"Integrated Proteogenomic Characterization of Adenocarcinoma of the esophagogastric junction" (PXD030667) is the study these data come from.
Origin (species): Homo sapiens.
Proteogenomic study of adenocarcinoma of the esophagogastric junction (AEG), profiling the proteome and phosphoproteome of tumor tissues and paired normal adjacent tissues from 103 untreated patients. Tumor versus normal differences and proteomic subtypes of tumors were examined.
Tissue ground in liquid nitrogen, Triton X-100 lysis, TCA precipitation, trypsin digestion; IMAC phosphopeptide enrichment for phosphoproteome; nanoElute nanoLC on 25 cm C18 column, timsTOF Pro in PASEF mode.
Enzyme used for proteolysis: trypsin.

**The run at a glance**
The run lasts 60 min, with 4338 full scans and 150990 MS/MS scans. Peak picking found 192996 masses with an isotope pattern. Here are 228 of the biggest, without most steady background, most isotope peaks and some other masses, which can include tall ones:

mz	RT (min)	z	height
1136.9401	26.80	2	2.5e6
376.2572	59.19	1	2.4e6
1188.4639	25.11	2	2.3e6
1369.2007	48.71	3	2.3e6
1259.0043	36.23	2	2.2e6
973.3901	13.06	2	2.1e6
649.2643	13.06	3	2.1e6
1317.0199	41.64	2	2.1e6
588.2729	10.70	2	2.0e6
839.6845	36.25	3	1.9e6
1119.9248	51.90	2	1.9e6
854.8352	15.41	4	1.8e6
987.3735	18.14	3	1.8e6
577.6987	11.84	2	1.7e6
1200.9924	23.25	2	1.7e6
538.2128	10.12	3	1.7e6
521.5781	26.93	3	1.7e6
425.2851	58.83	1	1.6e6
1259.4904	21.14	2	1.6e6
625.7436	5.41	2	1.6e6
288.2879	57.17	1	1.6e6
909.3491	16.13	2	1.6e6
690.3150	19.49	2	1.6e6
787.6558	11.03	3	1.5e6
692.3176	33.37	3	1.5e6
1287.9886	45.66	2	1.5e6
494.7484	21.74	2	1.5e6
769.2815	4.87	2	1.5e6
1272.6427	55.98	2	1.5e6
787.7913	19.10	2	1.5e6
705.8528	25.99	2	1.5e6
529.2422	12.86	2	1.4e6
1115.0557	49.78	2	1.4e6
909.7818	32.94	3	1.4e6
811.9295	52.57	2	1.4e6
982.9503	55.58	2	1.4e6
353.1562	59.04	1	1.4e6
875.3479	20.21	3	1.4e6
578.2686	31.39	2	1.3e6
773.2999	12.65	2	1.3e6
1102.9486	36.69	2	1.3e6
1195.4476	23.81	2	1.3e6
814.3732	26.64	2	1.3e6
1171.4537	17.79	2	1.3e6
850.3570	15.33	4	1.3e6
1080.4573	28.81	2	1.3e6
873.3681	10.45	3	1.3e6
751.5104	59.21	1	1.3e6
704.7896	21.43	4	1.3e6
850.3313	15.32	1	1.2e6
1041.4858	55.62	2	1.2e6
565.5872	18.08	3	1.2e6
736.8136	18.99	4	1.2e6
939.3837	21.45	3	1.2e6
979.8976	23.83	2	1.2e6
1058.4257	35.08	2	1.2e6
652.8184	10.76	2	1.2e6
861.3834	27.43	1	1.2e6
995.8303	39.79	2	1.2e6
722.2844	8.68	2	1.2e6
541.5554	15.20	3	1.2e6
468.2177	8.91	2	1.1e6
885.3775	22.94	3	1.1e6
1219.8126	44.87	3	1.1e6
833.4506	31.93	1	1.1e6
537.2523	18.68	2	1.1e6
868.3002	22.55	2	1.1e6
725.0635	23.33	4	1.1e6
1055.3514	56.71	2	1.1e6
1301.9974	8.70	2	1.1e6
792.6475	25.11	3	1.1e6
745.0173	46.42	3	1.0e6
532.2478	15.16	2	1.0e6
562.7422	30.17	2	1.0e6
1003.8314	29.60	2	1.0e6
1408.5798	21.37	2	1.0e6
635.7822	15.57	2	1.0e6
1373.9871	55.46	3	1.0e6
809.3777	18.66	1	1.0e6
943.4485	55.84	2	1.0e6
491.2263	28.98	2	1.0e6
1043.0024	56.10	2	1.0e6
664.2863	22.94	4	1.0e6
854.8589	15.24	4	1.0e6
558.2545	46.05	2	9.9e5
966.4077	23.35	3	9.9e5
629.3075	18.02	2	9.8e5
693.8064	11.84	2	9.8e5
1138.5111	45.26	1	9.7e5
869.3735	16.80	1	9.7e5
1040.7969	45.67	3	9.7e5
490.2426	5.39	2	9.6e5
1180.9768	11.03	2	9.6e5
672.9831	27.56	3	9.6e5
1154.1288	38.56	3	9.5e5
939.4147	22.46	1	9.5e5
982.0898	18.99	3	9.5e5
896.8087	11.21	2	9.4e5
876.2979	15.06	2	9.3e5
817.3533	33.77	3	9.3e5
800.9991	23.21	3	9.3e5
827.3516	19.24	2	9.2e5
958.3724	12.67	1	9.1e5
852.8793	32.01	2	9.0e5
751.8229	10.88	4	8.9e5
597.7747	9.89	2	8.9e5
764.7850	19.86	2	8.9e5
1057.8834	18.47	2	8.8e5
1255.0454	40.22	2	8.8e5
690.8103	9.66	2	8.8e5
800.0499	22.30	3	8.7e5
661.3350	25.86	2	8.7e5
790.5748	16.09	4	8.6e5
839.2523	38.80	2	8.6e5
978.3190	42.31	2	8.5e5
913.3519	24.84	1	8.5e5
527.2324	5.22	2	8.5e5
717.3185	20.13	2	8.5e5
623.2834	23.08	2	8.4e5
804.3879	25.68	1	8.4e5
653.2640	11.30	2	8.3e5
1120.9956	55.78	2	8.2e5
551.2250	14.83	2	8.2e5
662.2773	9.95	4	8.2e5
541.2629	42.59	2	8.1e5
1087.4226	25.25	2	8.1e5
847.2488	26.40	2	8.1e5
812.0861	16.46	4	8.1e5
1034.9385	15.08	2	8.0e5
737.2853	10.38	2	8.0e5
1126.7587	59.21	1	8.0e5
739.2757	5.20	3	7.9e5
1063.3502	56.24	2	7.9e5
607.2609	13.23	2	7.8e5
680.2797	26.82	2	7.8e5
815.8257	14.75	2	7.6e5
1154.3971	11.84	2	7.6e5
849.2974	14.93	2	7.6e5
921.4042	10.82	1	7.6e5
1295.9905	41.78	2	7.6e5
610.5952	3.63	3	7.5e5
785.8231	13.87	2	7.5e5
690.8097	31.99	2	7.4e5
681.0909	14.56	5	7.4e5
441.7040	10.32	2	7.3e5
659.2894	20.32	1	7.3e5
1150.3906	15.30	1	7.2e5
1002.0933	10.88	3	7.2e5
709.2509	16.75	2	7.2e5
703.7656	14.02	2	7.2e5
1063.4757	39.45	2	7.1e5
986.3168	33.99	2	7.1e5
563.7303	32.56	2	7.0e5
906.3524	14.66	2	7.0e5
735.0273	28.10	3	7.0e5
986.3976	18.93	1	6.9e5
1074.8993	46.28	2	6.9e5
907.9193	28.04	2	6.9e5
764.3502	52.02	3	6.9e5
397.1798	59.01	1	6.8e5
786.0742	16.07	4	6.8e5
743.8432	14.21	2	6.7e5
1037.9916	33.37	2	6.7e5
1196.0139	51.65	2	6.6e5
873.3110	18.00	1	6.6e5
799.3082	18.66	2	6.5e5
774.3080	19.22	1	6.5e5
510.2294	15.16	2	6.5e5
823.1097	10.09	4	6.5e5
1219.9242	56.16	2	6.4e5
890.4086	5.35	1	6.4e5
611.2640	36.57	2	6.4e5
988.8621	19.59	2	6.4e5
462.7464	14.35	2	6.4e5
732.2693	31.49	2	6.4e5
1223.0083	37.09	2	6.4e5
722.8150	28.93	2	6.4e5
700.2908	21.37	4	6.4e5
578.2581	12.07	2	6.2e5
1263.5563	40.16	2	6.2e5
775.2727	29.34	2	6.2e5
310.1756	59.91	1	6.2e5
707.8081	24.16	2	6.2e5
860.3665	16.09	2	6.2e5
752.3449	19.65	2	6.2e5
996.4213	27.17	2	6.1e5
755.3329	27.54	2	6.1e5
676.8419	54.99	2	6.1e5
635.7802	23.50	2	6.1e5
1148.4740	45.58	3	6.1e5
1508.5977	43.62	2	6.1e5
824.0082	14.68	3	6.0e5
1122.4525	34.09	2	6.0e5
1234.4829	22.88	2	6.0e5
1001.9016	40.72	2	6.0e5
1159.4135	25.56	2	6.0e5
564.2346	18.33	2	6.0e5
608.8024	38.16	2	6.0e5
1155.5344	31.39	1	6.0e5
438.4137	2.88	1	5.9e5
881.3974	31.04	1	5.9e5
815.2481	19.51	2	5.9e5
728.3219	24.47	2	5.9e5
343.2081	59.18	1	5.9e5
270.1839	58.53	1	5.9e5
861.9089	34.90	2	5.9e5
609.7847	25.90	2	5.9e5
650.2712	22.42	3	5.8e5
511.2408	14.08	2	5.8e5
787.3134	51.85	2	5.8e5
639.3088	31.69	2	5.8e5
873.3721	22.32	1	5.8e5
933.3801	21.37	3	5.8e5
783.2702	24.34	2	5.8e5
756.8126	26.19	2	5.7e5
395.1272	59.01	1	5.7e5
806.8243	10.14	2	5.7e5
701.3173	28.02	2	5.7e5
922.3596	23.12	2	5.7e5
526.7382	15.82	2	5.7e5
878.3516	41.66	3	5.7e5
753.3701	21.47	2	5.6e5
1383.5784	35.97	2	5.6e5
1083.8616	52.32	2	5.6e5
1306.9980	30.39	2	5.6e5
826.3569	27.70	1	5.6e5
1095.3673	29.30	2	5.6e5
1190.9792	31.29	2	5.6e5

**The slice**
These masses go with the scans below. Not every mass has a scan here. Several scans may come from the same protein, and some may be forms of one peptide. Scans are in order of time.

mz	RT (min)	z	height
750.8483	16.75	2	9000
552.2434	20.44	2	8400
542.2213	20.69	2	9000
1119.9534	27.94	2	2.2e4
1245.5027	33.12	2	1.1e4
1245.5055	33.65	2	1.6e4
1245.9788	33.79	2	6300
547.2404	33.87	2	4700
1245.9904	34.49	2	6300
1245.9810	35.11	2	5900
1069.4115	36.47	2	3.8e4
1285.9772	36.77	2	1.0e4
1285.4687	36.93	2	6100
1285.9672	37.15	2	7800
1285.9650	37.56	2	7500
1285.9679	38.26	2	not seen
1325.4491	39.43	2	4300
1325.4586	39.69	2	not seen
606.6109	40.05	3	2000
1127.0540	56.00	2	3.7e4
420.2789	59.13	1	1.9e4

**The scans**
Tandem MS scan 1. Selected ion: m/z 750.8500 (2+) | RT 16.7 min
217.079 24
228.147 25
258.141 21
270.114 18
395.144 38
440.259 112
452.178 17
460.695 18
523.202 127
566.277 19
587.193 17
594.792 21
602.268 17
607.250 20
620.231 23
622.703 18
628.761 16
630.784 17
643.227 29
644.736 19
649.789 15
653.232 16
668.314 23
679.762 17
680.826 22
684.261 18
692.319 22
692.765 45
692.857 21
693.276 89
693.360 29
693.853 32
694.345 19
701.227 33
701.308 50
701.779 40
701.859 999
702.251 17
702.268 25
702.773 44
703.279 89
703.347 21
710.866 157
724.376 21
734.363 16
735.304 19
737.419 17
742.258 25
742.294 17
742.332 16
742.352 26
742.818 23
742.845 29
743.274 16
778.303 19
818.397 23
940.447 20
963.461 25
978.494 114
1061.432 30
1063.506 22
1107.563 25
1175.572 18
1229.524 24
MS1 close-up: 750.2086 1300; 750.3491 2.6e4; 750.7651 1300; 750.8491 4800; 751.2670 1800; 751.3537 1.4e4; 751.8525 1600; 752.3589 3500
Annotation:
ion	m/z
y4	440.259
y10	978.494
b2	228.147
b3	395.144
b5	523.202
b11	1061.432
b13	1229.524
y13-H3PO4	1175.572
y13-NH3++	628.761
b11-H3PO4	963.461
b13-H3PO4++	566.277
parent-H3PO4++	701.859
parent-NH3++	742.332
Match: RAS[+79.9663]GAPSAGPEPAPR - 0.90
Source protein: Perilipin-1 (PLIN1, O60240)

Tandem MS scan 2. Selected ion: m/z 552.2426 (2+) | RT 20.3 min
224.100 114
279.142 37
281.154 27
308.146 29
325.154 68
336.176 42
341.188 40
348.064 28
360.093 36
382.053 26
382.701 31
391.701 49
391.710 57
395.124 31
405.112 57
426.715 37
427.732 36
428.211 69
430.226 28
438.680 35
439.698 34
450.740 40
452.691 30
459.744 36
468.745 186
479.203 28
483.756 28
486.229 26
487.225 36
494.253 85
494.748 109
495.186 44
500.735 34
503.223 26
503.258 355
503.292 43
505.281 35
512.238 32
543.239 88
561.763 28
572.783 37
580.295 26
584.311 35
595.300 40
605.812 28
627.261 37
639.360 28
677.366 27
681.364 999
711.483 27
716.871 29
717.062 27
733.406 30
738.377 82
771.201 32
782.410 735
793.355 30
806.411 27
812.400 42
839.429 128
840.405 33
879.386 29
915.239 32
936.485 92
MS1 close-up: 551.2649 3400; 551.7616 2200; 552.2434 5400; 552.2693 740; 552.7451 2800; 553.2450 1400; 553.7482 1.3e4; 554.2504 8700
Annotation:
ion	m/z
y5	428.211
y6	584.311
y7	681.364
y7++	341.188
y8	782.410
y8++	391.710
y9	839.429
y10	936.485
y10++	468.745
y8-H2O++	382.701
y10-H2O++	459.744
b3-H3PO4	224.100
b4-H2O	405.112
b10-H3PO4++	450.740
parent-H3PO4++	503.258
parent-H2O++	543.239
internal PRPPG	505.281
Match: S[+79.9663]PGTPRPPGAS - 0.99
Source protein: Coiled-coil domain-containing protein 9 (CCDC9, Q9Y3X0)

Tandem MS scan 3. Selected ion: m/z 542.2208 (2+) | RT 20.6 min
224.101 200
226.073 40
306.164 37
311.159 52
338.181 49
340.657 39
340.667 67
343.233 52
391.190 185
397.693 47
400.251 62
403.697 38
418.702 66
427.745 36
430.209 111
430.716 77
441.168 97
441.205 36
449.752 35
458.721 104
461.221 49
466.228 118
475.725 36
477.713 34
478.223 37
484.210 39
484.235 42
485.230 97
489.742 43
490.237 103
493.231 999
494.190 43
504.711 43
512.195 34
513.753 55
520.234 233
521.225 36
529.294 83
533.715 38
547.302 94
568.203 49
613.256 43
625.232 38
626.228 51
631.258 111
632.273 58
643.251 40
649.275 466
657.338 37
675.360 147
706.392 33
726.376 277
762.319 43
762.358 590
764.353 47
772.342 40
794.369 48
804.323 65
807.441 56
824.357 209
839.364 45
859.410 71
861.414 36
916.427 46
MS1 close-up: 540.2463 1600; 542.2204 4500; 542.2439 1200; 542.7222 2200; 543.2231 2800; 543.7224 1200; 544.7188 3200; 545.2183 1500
Annotation:
ion	m/z
y3	391.190
y4	520.234
y5	649.275
y6	762.358
y7	859.410
y7++	430.209
y8	916.427
y8++	458.721
y5-H2O	631.258
b3-H3PO4	224.101
b5-H3PO4	466.228
parent-H3PO4++	493.231
Match: S[+79.9663]GPLEESER - 0.99
Source protein: Coiled-coil domain-containing protein 9 (CCDC9, Q9Y3X0)

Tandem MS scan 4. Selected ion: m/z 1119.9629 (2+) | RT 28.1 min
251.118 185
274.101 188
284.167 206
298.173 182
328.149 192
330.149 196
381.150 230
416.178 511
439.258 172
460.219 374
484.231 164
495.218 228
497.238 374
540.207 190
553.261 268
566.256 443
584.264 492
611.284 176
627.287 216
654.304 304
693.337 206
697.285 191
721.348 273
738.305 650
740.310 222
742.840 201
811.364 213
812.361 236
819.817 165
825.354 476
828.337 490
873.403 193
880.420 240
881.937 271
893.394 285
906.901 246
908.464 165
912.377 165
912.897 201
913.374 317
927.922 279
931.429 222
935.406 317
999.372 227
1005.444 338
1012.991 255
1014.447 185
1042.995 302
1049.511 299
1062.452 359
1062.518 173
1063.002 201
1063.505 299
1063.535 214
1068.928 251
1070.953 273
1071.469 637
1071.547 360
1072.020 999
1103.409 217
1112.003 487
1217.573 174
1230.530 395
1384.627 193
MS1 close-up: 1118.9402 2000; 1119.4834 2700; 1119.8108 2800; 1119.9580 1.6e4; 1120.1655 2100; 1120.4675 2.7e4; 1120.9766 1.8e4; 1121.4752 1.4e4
Annotation:
ion	m/z
y6	738.305
y9	1103.409
y14++	828.337
y16++	912.377
b5	416.178
b7	584.264
y9-H3PO4	1005.444
y11-H3PO4	1230.530
y14-NH3++	819.817
y17-H3PO4++	906.901
b6-H2O	495.218
b7-H2O	566.256
b10-H2O	893.394
internal PET	328.149
internal PETPQ	553.261
Match: EGAASPAPETPQPTS[+79.9663]PETS[+79.9663]PK - 0.75 or EGAASPAPETPQPT[+79.9663]SPETS[+79.9663]PK - 0.10
Too few site-determining ions to place the modification firmly.
Source protein: Coiled-coil domain-containing protein 9 (CCDC9, Q9Y3X0)

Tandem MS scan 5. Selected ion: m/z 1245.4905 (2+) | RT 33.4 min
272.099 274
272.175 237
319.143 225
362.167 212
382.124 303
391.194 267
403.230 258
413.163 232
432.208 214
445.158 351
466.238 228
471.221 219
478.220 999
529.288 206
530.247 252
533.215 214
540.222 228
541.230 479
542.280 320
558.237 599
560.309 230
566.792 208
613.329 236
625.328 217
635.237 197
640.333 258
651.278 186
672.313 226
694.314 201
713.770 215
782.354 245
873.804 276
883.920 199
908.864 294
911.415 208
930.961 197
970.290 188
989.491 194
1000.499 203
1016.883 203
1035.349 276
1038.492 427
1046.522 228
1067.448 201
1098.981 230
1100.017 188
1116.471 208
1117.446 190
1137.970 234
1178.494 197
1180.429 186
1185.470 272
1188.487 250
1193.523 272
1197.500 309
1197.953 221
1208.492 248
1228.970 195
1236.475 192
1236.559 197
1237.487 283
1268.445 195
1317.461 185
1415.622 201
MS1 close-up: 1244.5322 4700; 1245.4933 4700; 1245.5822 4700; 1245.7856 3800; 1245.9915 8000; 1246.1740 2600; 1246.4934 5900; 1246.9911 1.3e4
Annotation:
ion	m/z
y3	391.194
y4	478.220
y20++	1116.471
b4	445.158
b5	558.237
y20-H3PO4++	1067.448
b5-H2O	540.222
b7-H2O	782.354
a5	530.247
parent-H2O++	1236.475
Match: EEDALLENGSQSNES[+79.9663]DDVSTDR - 0.45 or EEDALLENGSQS[+79.9663]NESDDVSTDR - 0.10
Too few site-determining ions to place the modification firmly.
Source protein: Solute carrier family 41 member 1 (SLC41A1, Q8IVJ1), if the peptide is right

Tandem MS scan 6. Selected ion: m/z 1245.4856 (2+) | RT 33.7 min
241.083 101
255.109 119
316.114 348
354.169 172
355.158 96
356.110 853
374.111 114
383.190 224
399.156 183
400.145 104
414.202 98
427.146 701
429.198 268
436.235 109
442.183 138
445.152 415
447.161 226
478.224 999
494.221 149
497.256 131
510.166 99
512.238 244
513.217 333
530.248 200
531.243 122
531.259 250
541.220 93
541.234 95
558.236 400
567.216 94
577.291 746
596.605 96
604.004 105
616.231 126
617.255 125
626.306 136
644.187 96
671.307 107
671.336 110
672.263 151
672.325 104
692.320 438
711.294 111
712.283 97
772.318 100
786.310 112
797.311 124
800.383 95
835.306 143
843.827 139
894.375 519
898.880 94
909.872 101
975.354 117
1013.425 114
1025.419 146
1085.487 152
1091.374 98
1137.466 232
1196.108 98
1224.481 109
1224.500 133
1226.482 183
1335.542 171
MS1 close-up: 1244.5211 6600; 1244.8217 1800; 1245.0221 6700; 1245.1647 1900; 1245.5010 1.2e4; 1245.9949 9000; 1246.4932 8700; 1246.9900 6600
Annotation:
ion	m/z
y4	478.224
y5	577.291
y6	692.320
y8	894.375
y10	1137.466
y11	1224.500
b4	445.152
b5	558.236
b6	671.336
b7	800.383
y12-NH3	1335.542
y13-H3PO4++	711.294
b2-H2O	241.083
b3-H2O	356.110
b4-H2O	427.146
a5	530.248
internal EDA	316.114
internal EDAL	429.198
Match: EEDALLENGS[+79.9663]QSNESDDVSTDR - 0.98
Source protein: Solute carrier family 41 member 1 (SLC41A1, Q8IVJ1)

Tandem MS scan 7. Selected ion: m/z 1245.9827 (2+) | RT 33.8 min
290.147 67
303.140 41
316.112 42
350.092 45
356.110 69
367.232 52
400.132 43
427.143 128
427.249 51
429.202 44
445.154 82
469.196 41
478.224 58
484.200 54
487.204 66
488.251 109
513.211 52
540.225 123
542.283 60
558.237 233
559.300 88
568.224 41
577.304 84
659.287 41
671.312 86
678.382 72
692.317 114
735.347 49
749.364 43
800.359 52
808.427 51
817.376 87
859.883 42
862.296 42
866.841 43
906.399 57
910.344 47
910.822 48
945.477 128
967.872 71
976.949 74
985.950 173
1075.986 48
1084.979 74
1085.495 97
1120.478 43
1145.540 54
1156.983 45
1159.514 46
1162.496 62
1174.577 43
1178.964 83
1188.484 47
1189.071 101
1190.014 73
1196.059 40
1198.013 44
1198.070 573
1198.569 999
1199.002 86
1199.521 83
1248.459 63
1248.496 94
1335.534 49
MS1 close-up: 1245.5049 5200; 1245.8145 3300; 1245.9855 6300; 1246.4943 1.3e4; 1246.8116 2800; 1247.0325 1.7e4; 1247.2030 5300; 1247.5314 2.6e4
Annotation:
ion	m/z
y2	290.147
y4	478.224
y6	692.317
y16++	910.822
b4	445.154
b5	558.237
b7	800.359
b3-H2O	356.110
b4-H2O	427.143
b5-H2O	540.225
Match: EEDALLEN[+0.9840]GSQSNES[+79.9663]DDVSTDR - 0.35 or EEDALLENGSQSN[+0.9840]ES[+79.9663]DDVSTDR - 0.25 or EEDALLENGSQSNES[+79.9663]DDVSTDR at M+1 - 0.10 or EEDALLENGSQ[+0.9840]SNES[+79.9663]DDVSTDR - 0.10
The 1 Da shift has two readings: isotope or deamidation.
Source protein: Solute carrier family 41 member 1 (SLC41A1, Q8IVJ1), if the peptide is right

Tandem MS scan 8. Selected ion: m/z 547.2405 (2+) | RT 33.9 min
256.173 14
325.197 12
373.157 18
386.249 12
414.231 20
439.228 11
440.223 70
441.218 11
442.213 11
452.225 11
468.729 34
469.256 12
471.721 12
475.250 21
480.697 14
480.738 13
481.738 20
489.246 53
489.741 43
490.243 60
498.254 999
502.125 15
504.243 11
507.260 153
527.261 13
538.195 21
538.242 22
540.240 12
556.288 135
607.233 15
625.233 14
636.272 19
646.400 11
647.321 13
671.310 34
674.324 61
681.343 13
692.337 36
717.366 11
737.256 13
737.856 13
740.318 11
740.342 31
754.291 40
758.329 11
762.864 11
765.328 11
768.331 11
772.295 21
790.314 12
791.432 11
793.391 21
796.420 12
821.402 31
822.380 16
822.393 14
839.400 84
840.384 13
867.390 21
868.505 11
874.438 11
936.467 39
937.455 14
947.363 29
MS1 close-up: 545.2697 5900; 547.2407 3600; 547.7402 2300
Annotation:
ion	m/z
y3	469.256
y4	556.288
y5	671.310
b2	256.173
b4	538.195
b5	625.233
b6	772.295
y3-NH3	452.225
y6-H3PO4	740.342
y7-H3PO4	839.400
b3-H3PO4	325.197
b4-H3PO4	440.223
b5-H3PO4	527.261
b5-H2O	607.233
b6-H3PO4	674.324
b6-H2O	754.291
b7-H3PO4	821.402
parent-H3PO4++	498.254
parent-H2O++	538.242
Match: RVS[+79.9663]DSFFR - 0.99
Source protein: Perilipin-1 (PLIN1, O60240)

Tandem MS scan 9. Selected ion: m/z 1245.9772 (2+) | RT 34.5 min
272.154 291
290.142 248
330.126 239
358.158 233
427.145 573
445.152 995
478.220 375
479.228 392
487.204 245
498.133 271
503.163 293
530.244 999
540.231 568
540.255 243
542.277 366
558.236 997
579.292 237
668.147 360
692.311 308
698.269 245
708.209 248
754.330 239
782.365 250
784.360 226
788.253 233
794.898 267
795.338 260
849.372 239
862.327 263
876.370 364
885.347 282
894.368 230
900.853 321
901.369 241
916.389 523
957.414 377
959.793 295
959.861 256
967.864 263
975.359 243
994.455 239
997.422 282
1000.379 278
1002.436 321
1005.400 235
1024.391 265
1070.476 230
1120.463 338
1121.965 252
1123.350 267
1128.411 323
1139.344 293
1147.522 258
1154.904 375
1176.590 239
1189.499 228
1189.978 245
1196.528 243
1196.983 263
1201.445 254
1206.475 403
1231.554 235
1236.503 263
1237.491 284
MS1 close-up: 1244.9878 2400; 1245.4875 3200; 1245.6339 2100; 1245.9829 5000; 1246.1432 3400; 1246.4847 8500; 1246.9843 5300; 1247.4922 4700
Annotation:
ion	m/z
y2	290.142
y4	478.220
y6	692.311
b4	445.152
b5	558.236
y9-H3PO4	1005.400
y11-H3PO4	1206.475
b4-H2O	427.145
internal DDV	330.126
Match: EEDALLENGSQSNES[+79.9663]DDVSTDR at M+1 - 0.45 or EEDALLENGSQS[+79.9663]NESDDVSTDR at M+1 - 0.25
Too few site-determining ions to place the modification firmly.
Source protein: Solute carrier family 41 member 1 (SLC41A1, Q8IVJ1), if the peptide is right

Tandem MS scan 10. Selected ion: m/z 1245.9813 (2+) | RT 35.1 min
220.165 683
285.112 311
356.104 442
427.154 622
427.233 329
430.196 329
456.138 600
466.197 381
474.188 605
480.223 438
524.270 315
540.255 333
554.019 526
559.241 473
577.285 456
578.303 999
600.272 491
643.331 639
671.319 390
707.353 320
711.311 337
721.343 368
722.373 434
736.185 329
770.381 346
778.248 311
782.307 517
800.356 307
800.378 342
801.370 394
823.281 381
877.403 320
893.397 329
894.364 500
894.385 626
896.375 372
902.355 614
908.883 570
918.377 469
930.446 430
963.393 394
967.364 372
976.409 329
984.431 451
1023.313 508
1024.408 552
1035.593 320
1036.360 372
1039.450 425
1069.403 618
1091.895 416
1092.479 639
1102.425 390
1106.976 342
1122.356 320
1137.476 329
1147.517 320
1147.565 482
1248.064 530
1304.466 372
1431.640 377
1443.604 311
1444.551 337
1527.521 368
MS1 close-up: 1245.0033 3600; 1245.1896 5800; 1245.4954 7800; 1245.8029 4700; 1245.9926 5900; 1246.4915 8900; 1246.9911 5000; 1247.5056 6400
Annotation:
ion	m/z
y5	577.285
y8	894.385
y10	1137.476
y11	1304.466
y17++	967.364
b6	671.319
b7	800.356
y17-H3PO4++	918.377
b3-H2O	356.104
b4-H2O	427.154
a6	643.331
Match: EEDALLEN[+0.9840]GSQS[+79.9663]NESDDVSTDR - 0.45 or EEDALLENGSQ[+0.9840]S[+79.9663]NESDDVSTDR - 0.05
Source protein: Solute carrier family 41 member 1 (SLC41A1, Q8IVJ1), if the peptide is right

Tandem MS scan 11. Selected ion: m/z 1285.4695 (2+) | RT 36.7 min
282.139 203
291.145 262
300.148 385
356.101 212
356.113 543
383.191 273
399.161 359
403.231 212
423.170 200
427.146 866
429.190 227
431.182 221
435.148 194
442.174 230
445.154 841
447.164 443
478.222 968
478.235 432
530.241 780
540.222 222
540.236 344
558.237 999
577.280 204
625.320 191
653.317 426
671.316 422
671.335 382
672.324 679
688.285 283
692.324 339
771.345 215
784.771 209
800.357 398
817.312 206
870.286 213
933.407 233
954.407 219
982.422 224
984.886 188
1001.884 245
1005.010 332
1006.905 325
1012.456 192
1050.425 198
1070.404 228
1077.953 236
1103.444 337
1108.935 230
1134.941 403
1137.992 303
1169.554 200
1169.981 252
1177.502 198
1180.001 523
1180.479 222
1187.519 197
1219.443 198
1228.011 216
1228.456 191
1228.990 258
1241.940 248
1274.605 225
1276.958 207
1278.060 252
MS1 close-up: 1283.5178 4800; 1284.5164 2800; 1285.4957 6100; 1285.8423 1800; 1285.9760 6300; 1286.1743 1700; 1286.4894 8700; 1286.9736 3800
Against scan 6, this peptide measures about 79.97 Da heavier. Recurring here: scan 6's b4, b5, y4, y5 and y6.
Annotation:
ion	m/z
y4	478.222
y5	577.280
y6	692.324
b4	445.154
b5	558.237
b6	671.316
b7	800.357
b3-H2O	356.113
b4-H2O	427.146
b5-H2O	540.236
b6-H2O	653.317
b9-NH3	954.407
a5	530.241
parent-NH3++	1276.958
Match: EEDALLENGSQS[+79.9663]NES[+79.9663]DDVSTDR - 0.60 or EEDALLENGS[+79.9663]QSNES[+79.9663]DDVSTDR - 0.20 or EEDALLENGS[+79.9663]QS[+79.9663]NESDDVSTDR - 0.05
Too few site-determining ions to place the modification firmly.
Source protein: Solute carrier family 41 member 1 (SLC41A1, Q8IVJ1)

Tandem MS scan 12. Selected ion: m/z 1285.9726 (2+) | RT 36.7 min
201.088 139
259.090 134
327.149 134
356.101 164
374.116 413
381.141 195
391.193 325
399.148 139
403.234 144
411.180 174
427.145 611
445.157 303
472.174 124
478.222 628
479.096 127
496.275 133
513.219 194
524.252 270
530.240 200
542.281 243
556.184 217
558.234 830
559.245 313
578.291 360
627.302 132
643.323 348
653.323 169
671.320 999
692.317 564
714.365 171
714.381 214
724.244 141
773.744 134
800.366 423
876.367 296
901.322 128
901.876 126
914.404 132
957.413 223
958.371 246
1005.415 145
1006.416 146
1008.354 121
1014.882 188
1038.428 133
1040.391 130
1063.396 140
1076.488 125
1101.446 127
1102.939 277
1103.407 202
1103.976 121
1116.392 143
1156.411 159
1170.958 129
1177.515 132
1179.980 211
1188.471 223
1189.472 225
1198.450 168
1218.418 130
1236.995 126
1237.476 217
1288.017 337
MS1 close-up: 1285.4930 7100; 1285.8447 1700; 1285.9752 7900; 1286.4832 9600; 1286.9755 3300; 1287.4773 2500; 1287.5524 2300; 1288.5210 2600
Annotation:
ion	m/z
y3	391.193
y4	478.222
y6	692.317
y18++	1063.396
y20++	1156.411
b2	259.090
b3	374.116
b4	445.157
b5	558.234
b6	671.320
b7	800.366
b8	914.404
y8-H3PO4	876.367
y9-H3PO4	1005.415
y16-H3PO4++	901.322
b3-H2O	356.101
b4-H2O	427.145
a5	530.240
a6	643.323
y9-H3PO4 isotope	1006.416
Match: EEDALLENGS[+79.9663]QSNES[+79.9663]DDVSTDR at M+1 - 0.40 or EEDALLENGSQS[+79.9663]NES[+79.9663]DDVSTDR at M+1 - 0.40 or EEDALLENGSQS[+79.9663]N[+0.9840]ES[+79.9663]DDVSTDR - 0.10
Source protein: Solute carrier family 41 member 1 (SLC41A1, Q8IVJ1)

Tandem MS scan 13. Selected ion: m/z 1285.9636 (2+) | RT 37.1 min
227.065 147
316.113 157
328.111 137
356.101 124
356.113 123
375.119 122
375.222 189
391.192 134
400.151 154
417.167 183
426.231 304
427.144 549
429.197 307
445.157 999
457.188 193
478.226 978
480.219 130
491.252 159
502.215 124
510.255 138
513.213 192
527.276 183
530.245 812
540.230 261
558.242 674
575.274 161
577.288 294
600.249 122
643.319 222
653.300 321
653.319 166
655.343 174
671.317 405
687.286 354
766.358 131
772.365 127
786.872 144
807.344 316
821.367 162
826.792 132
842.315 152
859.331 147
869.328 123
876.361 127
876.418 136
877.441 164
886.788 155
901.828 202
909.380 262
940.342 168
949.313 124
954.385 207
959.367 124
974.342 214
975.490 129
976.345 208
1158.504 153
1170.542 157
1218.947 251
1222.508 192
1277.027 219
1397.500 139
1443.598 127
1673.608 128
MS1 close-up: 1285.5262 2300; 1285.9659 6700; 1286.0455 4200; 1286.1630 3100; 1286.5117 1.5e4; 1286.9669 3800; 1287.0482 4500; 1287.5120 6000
Against scan 6, this peptide measures about 80.96 Da heavier. The peaks in common include that scan's b4, b5, y4 and y5.
Annotation:
ion	m/z
y3	391.192
y4	478.226
y5	577.288
y7	807.344
y8	974.342
b4	445.157
b5	558.242
b6	671.317
y8-H3PO4	876.361
y15-H3PO4	1673.608
y16-H3PO4++	901.828
b3-H2O	356.113
b4-H2O	427.144
b5-H2O	540.230
b6-H2O	653.319
a5	530.245
internal EDA	316.113
internal EDAL	429.197
Match: EEDALLEN[+0.9840]GS[+79.9663]QSNES[+79.9663]DDVSTDR - 0.60 or EEDALLENGS[+79.9663]QSN[+0.9840]ES[+79.9663]DDVSTDR - 0.10 or EEDALLENGSQS[+79.9663]NES[+79.9663]DDVSTDR at M+1 - 0.05 or EEDALLENGS[+79.9663]Q[+0.9840]SNES[+79.9663]DDVSTDR - 0.05
Source protein: Solute carrier family 41 member 1 (SLC41A1, Q8IVJ1)

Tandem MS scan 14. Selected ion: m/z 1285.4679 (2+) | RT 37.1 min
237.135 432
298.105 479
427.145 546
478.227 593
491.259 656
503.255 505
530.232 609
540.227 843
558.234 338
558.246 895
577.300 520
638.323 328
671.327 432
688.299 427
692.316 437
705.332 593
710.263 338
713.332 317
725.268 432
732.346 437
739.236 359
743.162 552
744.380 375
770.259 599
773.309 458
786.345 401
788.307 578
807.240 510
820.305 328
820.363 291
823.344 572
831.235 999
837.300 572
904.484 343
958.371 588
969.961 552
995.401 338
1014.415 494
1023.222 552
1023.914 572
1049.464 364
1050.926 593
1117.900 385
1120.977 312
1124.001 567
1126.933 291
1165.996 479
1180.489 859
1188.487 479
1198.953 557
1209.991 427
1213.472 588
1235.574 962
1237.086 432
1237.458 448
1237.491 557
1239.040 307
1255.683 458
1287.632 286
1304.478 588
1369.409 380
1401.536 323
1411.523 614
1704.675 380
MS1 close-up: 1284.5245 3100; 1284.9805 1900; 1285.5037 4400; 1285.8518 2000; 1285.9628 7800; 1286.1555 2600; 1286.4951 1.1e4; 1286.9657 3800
Against scan 6, the neutral mass is about 79.96 Da heavier. The peaks in common include that scan's b5, b6, y4, y5 and y6. Moved by the same mass: that scan's y11 to 1304.478.
Annotation:
ion	m/z
y4	478.227
y5	577.300
y6	692.316
y11	1304.478
b5	558.246
b6	671.327
y18-H3PO4++	1014.415
b4-H2O	427.145
b5-H2O	540.227
Match: EEDALLENGS[+79.9663]QSNES[+79.9663]DDVSTDR - 0.65 or EEDALLENGSQS[+79.9663]NES[+79.9663]DDVSTDR - 0.20 or EEDALLENGS[+79.9663]QS[+79.9663]NESDDVSTDR - 0.10
Too few site-determining ions to place the modification firmly.
Source protein: Solute carrier family 41 member 1 (SLC41A1, Q8IVJ1)

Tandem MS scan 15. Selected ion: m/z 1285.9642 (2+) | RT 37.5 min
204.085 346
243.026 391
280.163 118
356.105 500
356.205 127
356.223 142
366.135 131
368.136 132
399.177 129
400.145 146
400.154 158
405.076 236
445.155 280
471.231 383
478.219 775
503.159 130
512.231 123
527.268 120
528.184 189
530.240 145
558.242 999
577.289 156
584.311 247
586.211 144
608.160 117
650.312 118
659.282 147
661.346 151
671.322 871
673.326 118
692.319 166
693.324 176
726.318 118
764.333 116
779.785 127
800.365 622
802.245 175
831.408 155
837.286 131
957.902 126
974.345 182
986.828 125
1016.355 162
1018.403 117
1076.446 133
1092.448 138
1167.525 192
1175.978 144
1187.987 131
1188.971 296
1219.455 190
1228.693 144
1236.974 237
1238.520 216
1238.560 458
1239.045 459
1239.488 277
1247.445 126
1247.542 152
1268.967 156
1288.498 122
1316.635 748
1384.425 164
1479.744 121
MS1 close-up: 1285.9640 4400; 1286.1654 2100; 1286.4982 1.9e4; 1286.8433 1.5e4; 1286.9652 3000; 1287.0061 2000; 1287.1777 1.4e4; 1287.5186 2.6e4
Relative to scan 6, the neutral mass is about 80.96 Da heavier. Shared peaks include scan 6's b4, b5, b6, b7, y4, y5 and y6.
Annotation:
ion	m/z
y4	478.219
y5	577.289
y6	692.319
y8	974.345
y11	1384.425
b4	445.155
b5	558.242
b6	671.322
b7	800.365
y14-H3PO4++	779.785
b3-H2O	356.105
a5	530.240
parent-H3PO4++	1236.974
Match: EEDALLEN[+0.9840]GSQS[+79.9663]NES[+79.9663]DDVSTDR - 0.55 or EEDALLENGSQS[+79.9663]NES[+79.9663]DDVSTDR at M+1 - 0.25 or EEDALLENGSQ[+0.9840]S[+79.9663]NES[+79.9663]DDVSTDR - 0.05
The 1 Da shift has two readings: isotope or deamidation.
Source protein: Solute carrier family 41 member 1 (SLC41A1, Q8IVJ1)

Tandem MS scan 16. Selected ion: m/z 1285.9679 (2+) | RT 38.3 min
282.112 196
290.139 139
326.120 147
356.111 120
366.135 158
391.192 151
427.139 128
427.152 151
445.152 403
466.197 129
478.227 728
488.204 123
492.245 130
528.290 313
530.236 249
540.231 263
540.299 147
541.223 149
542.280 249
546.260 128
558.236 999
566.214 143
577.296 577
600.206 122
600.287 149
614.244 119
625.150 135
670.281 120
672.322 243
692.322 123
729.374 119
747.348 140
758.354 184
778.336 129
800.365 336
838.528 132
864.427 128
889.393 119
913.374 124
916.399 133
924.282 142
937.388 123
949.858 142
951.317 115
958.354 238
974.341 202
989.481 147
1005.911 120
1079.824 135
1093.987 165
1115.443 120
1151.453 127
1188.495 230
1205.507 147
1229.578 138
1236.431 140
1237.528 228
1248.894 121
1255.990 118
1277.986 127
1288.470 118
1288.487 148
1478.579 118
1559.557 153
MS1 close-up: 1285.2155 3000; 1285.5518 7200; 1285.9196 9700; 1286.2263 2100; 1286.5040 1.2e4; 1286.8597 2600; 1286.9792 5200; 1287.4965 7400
Annotation:
ion	m/z
y3	391.192
y4	478.227
y5	577.296
y6	692.322
y8	974.341
b4	445.152
b5	558.236
b7	800.365
y14-H3PO4	1559.557
y17-H3PO4++	958.354
b3-H2O	356.111
b4-H2O	427.152
b5-H2O	540.231
Match: EEDALLENGS[+79.9663]QSN[+0.9840]ES[+79.9663]DDVSTDR - 0.25 or EEDALLEN[+0.9840]GS[+79.9663]QSNES[+79.9663]DDVSTDR - 0.20 or EEDALLENGSQS[+79.9663]NES[+79.9663]DDVSTDR at M+1 - 0.20 or EEDALLENGS[+79.9663]QSNES[+79.9663]DDVSTDR at M+1 - 0.15
Source protein: Solute carrier family 41 member 1 (SLC41A1, Q8IVJ1), if the peptide is right

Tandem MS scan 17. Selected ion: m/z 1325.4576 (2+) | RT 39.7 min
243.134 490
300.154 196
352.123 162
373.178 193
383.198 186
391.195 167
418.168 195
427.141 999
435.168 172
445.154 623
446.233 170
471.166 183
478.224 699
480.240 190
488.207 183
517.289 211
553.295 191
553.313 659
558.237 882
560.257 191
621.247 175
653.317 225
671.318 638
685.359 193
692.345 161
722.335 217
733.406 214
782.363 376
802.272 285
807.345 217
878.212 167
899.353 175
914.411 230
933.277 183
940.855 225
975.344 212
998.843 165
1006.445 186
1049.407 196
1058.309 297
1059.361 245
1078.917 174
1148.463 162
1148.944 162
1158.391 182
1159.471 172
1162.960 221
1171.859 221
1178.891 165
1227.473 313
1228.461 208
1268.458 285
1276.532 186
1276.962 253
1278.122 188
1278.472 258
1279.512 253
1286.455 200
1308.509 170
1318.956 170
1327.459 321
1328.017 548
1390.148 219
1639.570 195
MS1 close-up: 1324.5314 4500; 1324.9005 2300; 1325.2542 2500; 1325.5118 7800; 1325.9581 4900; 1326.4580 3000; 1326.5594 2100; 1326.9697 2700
Relative to scan 6, the neutral mass is about 159.94 Da heavier. Shared peaks include scan 6's b4, b5 and y4.
Annotation:
ion	m/z
y3	391.195
y4	478.224
y7	807.345
b4	445.154
b5	558.237
b6	671.318
b8	914.411
y3-H2O	373.178
y5-NH3	560.257
y11-H3PO4	1286.455
b4-H2O	427.141
b6-H2O	653.317
b7-H2O	782.363
internal DAL	300.154
Match: EEDALLENGS[+79.9663]QS[+79.9663]NES[+79.9663]DDVSTDR - 0.60
Source protein: Solute carrier family 41 member 1 (SLC41A1, Q8IVJ1), if the peptide is right

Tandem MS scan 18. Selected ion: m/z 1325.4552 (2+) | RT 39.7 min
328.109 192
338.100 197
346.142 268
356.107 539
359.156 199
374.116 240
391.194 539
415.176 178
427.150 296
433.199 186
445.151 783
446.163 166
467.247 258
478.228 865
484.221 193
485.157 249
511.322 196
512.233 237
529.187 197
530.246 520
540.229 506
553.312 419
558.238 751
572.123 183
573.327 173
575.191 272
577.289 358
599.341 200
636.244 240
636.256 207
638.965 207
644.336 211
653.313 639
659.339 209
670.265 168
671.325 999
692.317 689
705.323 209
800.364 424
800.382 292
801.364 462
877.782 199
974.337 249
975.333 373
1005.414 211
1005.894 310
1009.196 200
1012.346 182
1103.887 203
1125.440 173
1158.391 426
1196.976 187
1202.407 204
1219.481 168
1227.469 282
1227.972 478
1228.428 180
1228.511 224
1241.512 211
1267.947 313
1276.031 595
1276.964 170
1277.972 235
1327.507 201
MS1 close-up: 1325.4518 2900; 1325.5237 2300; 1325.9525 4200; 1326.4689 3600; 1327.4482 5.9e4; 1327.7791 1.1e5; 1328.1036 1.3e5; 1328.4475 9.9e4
Compared with scan 6, the neutral mass is about 159.94 Da heavier. Recurring here: scan 6's b4, b5, b6, y4, y5 and y6.
Annotation:
ion	m/z
y3	391.194
y4	478.228
y5	577.289
y6	692.317
y8	974.337
b3	374.116
b4	445.151
b5	558.238
b6	671.325
b7	800.364
y9-H3PO4	1005.414
b3-H2O	356.107
b4-H2O	427.150
b5-H2O	540.229
b6-H2O	653.313
a5	530.246
Match: EEDALLENGS[+79.9663]QS[+79.9663]NES[+79.9663]DDVSTDR - 0.90
Source protein: Solute carrier family 41 member 1 (SLC41A1, Q8IVJ1)

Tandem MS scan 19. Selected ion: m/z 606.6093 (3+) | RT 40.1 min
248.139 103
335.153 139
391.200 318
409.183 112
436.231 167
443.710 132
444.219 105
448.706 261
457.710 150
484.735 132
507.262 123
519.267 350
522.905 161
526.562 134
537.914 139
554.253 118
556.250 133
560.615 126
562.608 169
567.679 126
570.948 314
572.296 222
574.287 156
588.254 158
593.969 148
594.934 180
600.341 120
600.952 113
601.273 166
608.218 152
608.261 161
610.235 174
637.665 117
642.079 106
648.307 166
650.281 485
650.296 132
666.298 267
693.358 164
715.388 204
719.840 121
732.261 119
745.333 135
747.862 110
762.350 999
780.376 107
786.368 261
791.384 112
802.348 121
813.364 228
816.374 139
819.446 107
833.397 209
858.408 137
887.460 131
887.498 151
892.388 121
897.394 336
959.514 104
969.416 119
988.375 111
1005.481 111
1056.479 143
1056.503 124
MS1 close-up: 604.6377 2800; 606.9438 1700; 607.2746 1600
Annotation:
ion	m/z
y2	335.153
y4	519.267
y5	648.307
y6	762.350
y7	833.397
y9	1005.481
b5	666.298
b6	813.364
b7++	457.710
b9	1056.479
b11++	650.296
y6-NH3	745.333
y7-NH3	816.374
y8-H2O++	443.710
b6-H3PO4	715.388
b7-NH3	897.394
b7-H2O++	448.706
b8-H3PO4	887.460
b13-H3PO4++	693.358
parent-NH3+++	600.952
internal FTAA	391.200
Match: RLS[+79.9663]TQFTAANELAC[+57.0215]R - 0.75 or RLST[+79.9663]QFTAANELAC[+57.0215]R - 0.25
Too few site-determining ions to place the modification firmly.
Source protein: Perilipin-1 (PLIN1, O60240)

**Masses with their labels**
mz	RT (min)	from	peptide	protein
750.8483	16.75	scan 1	RAS[+79.9663]GAPSAGPEPAPR	PLIN1
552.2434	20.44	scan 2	S[+79.9663]PGTPRPPGAS	CCDC9
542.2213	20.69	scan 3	S[+79.9663]GPLEESER	CCDC9
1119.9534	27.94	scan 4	EGAASPAPETPQPTS[+79.9663]PETS[+79.9663]PK (site uncertain)	CCDC9
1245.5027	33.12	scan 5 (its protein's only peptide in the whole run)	EEDALLENGSQSNES[+79.9663]DDVSTDR (only a guess)	SLC41A1, if the peptide is right (rests on one peptide)
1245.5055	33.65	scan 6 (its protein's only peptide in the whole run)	EEDALLENGS[+79.9663]QSNESDDVSTDR	SLC41A1 (rests on one peptide)
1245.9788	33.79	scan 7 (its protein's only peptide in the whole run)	EEDALLEN[+0.9840]GSQSNES[+79.9663]DDVSTDR (only a guess)	SLC41A1, if the peptide is right (rests on one peptide)
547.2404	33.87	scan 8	RVS[+79.9663]DSFFR	PLIN1
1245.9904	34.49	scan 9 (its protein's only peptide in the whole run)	EEDALLENGSQSNES[+79.9663]DDVSTDR at M+1 (only a guess)	SLC41A1, if the peptide is right (rests on one peptide)
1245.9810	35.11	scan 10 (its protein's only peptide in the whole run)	EEDALLEN[+0.9840]GSQS[+79.9663]NESDDVSTDR (only a guess)	SLC41A1, if the peptide is right (rests on one peptide)
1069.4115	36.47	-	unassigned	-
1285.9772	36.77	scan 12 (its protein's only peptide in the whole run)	EEDALLENGS[+79.9663]QSNES[+79.9663]DDVSTDR at M+1 (modification uncertain)	SLC41A1 (rests on one peptide)
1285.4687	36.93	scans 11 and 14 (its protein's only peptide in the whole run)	EEDALLENGS[+79.9663]QSNES[+79.9663]DDVSTDR (site uncertain)	SLC41A1 (rests on one peptide)
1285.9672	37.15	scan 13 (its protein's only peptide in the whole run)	EEDALLEN[+0.9840]GS[+79.9663]QSNES[+79.9663]DDVSTDR (modification uncertain)	SLC41A1 (rests on one peptide)
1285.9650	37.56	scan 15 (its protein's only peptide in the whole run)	EEDALLEN[+0.9840]GSQS[+79.9663]NES[+79.9663]DDVSTDR (uncertain)	SLC41A1 (rests on one peptide)
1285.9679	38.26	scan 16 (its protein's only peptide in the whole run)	EEDALLENGS[+79.9663]QSN[+0.9840]ES[+79.9663]DDVSTDR (only a guess)	SLC41A1, if the peptide is right (rests on one peptide)
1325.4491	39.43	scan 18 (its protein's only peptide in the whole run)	EEDALLENGS[+79.9663]QS[+79.9663]NES[+79.9663]DDVSTDR	SLC41A1 (rests on one peptide)
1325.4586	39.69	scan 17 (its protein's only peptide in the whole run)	EEDALLENGS[+79.9663]QS[+79.9663]NES[+79.9663]DDVSTDR (uncertain)	SLC41A1, if the peptide is right (rests on one peptide)
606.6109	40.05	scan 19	RLS[+79.9663]TQFTAANELAC[+57.0215]R (site uncertain)	PLIN1
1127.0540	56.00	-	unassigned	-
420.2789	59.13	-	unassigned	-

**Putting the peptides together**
- Scans 1, 8 and 19: 3 peptides of Perilipin-1 (PLIN1, O60240). These scans cover residues 79-93, 434-448 and 495-502 of its 522 residues.
- Scans 2, 3 and 4: 3 peptides of Coiled-coil domain-containing protein 9 (CCDC9, Q9Y3X0). These scans cover residues 80-90, 202-210 and 372-392 of its 531 residues.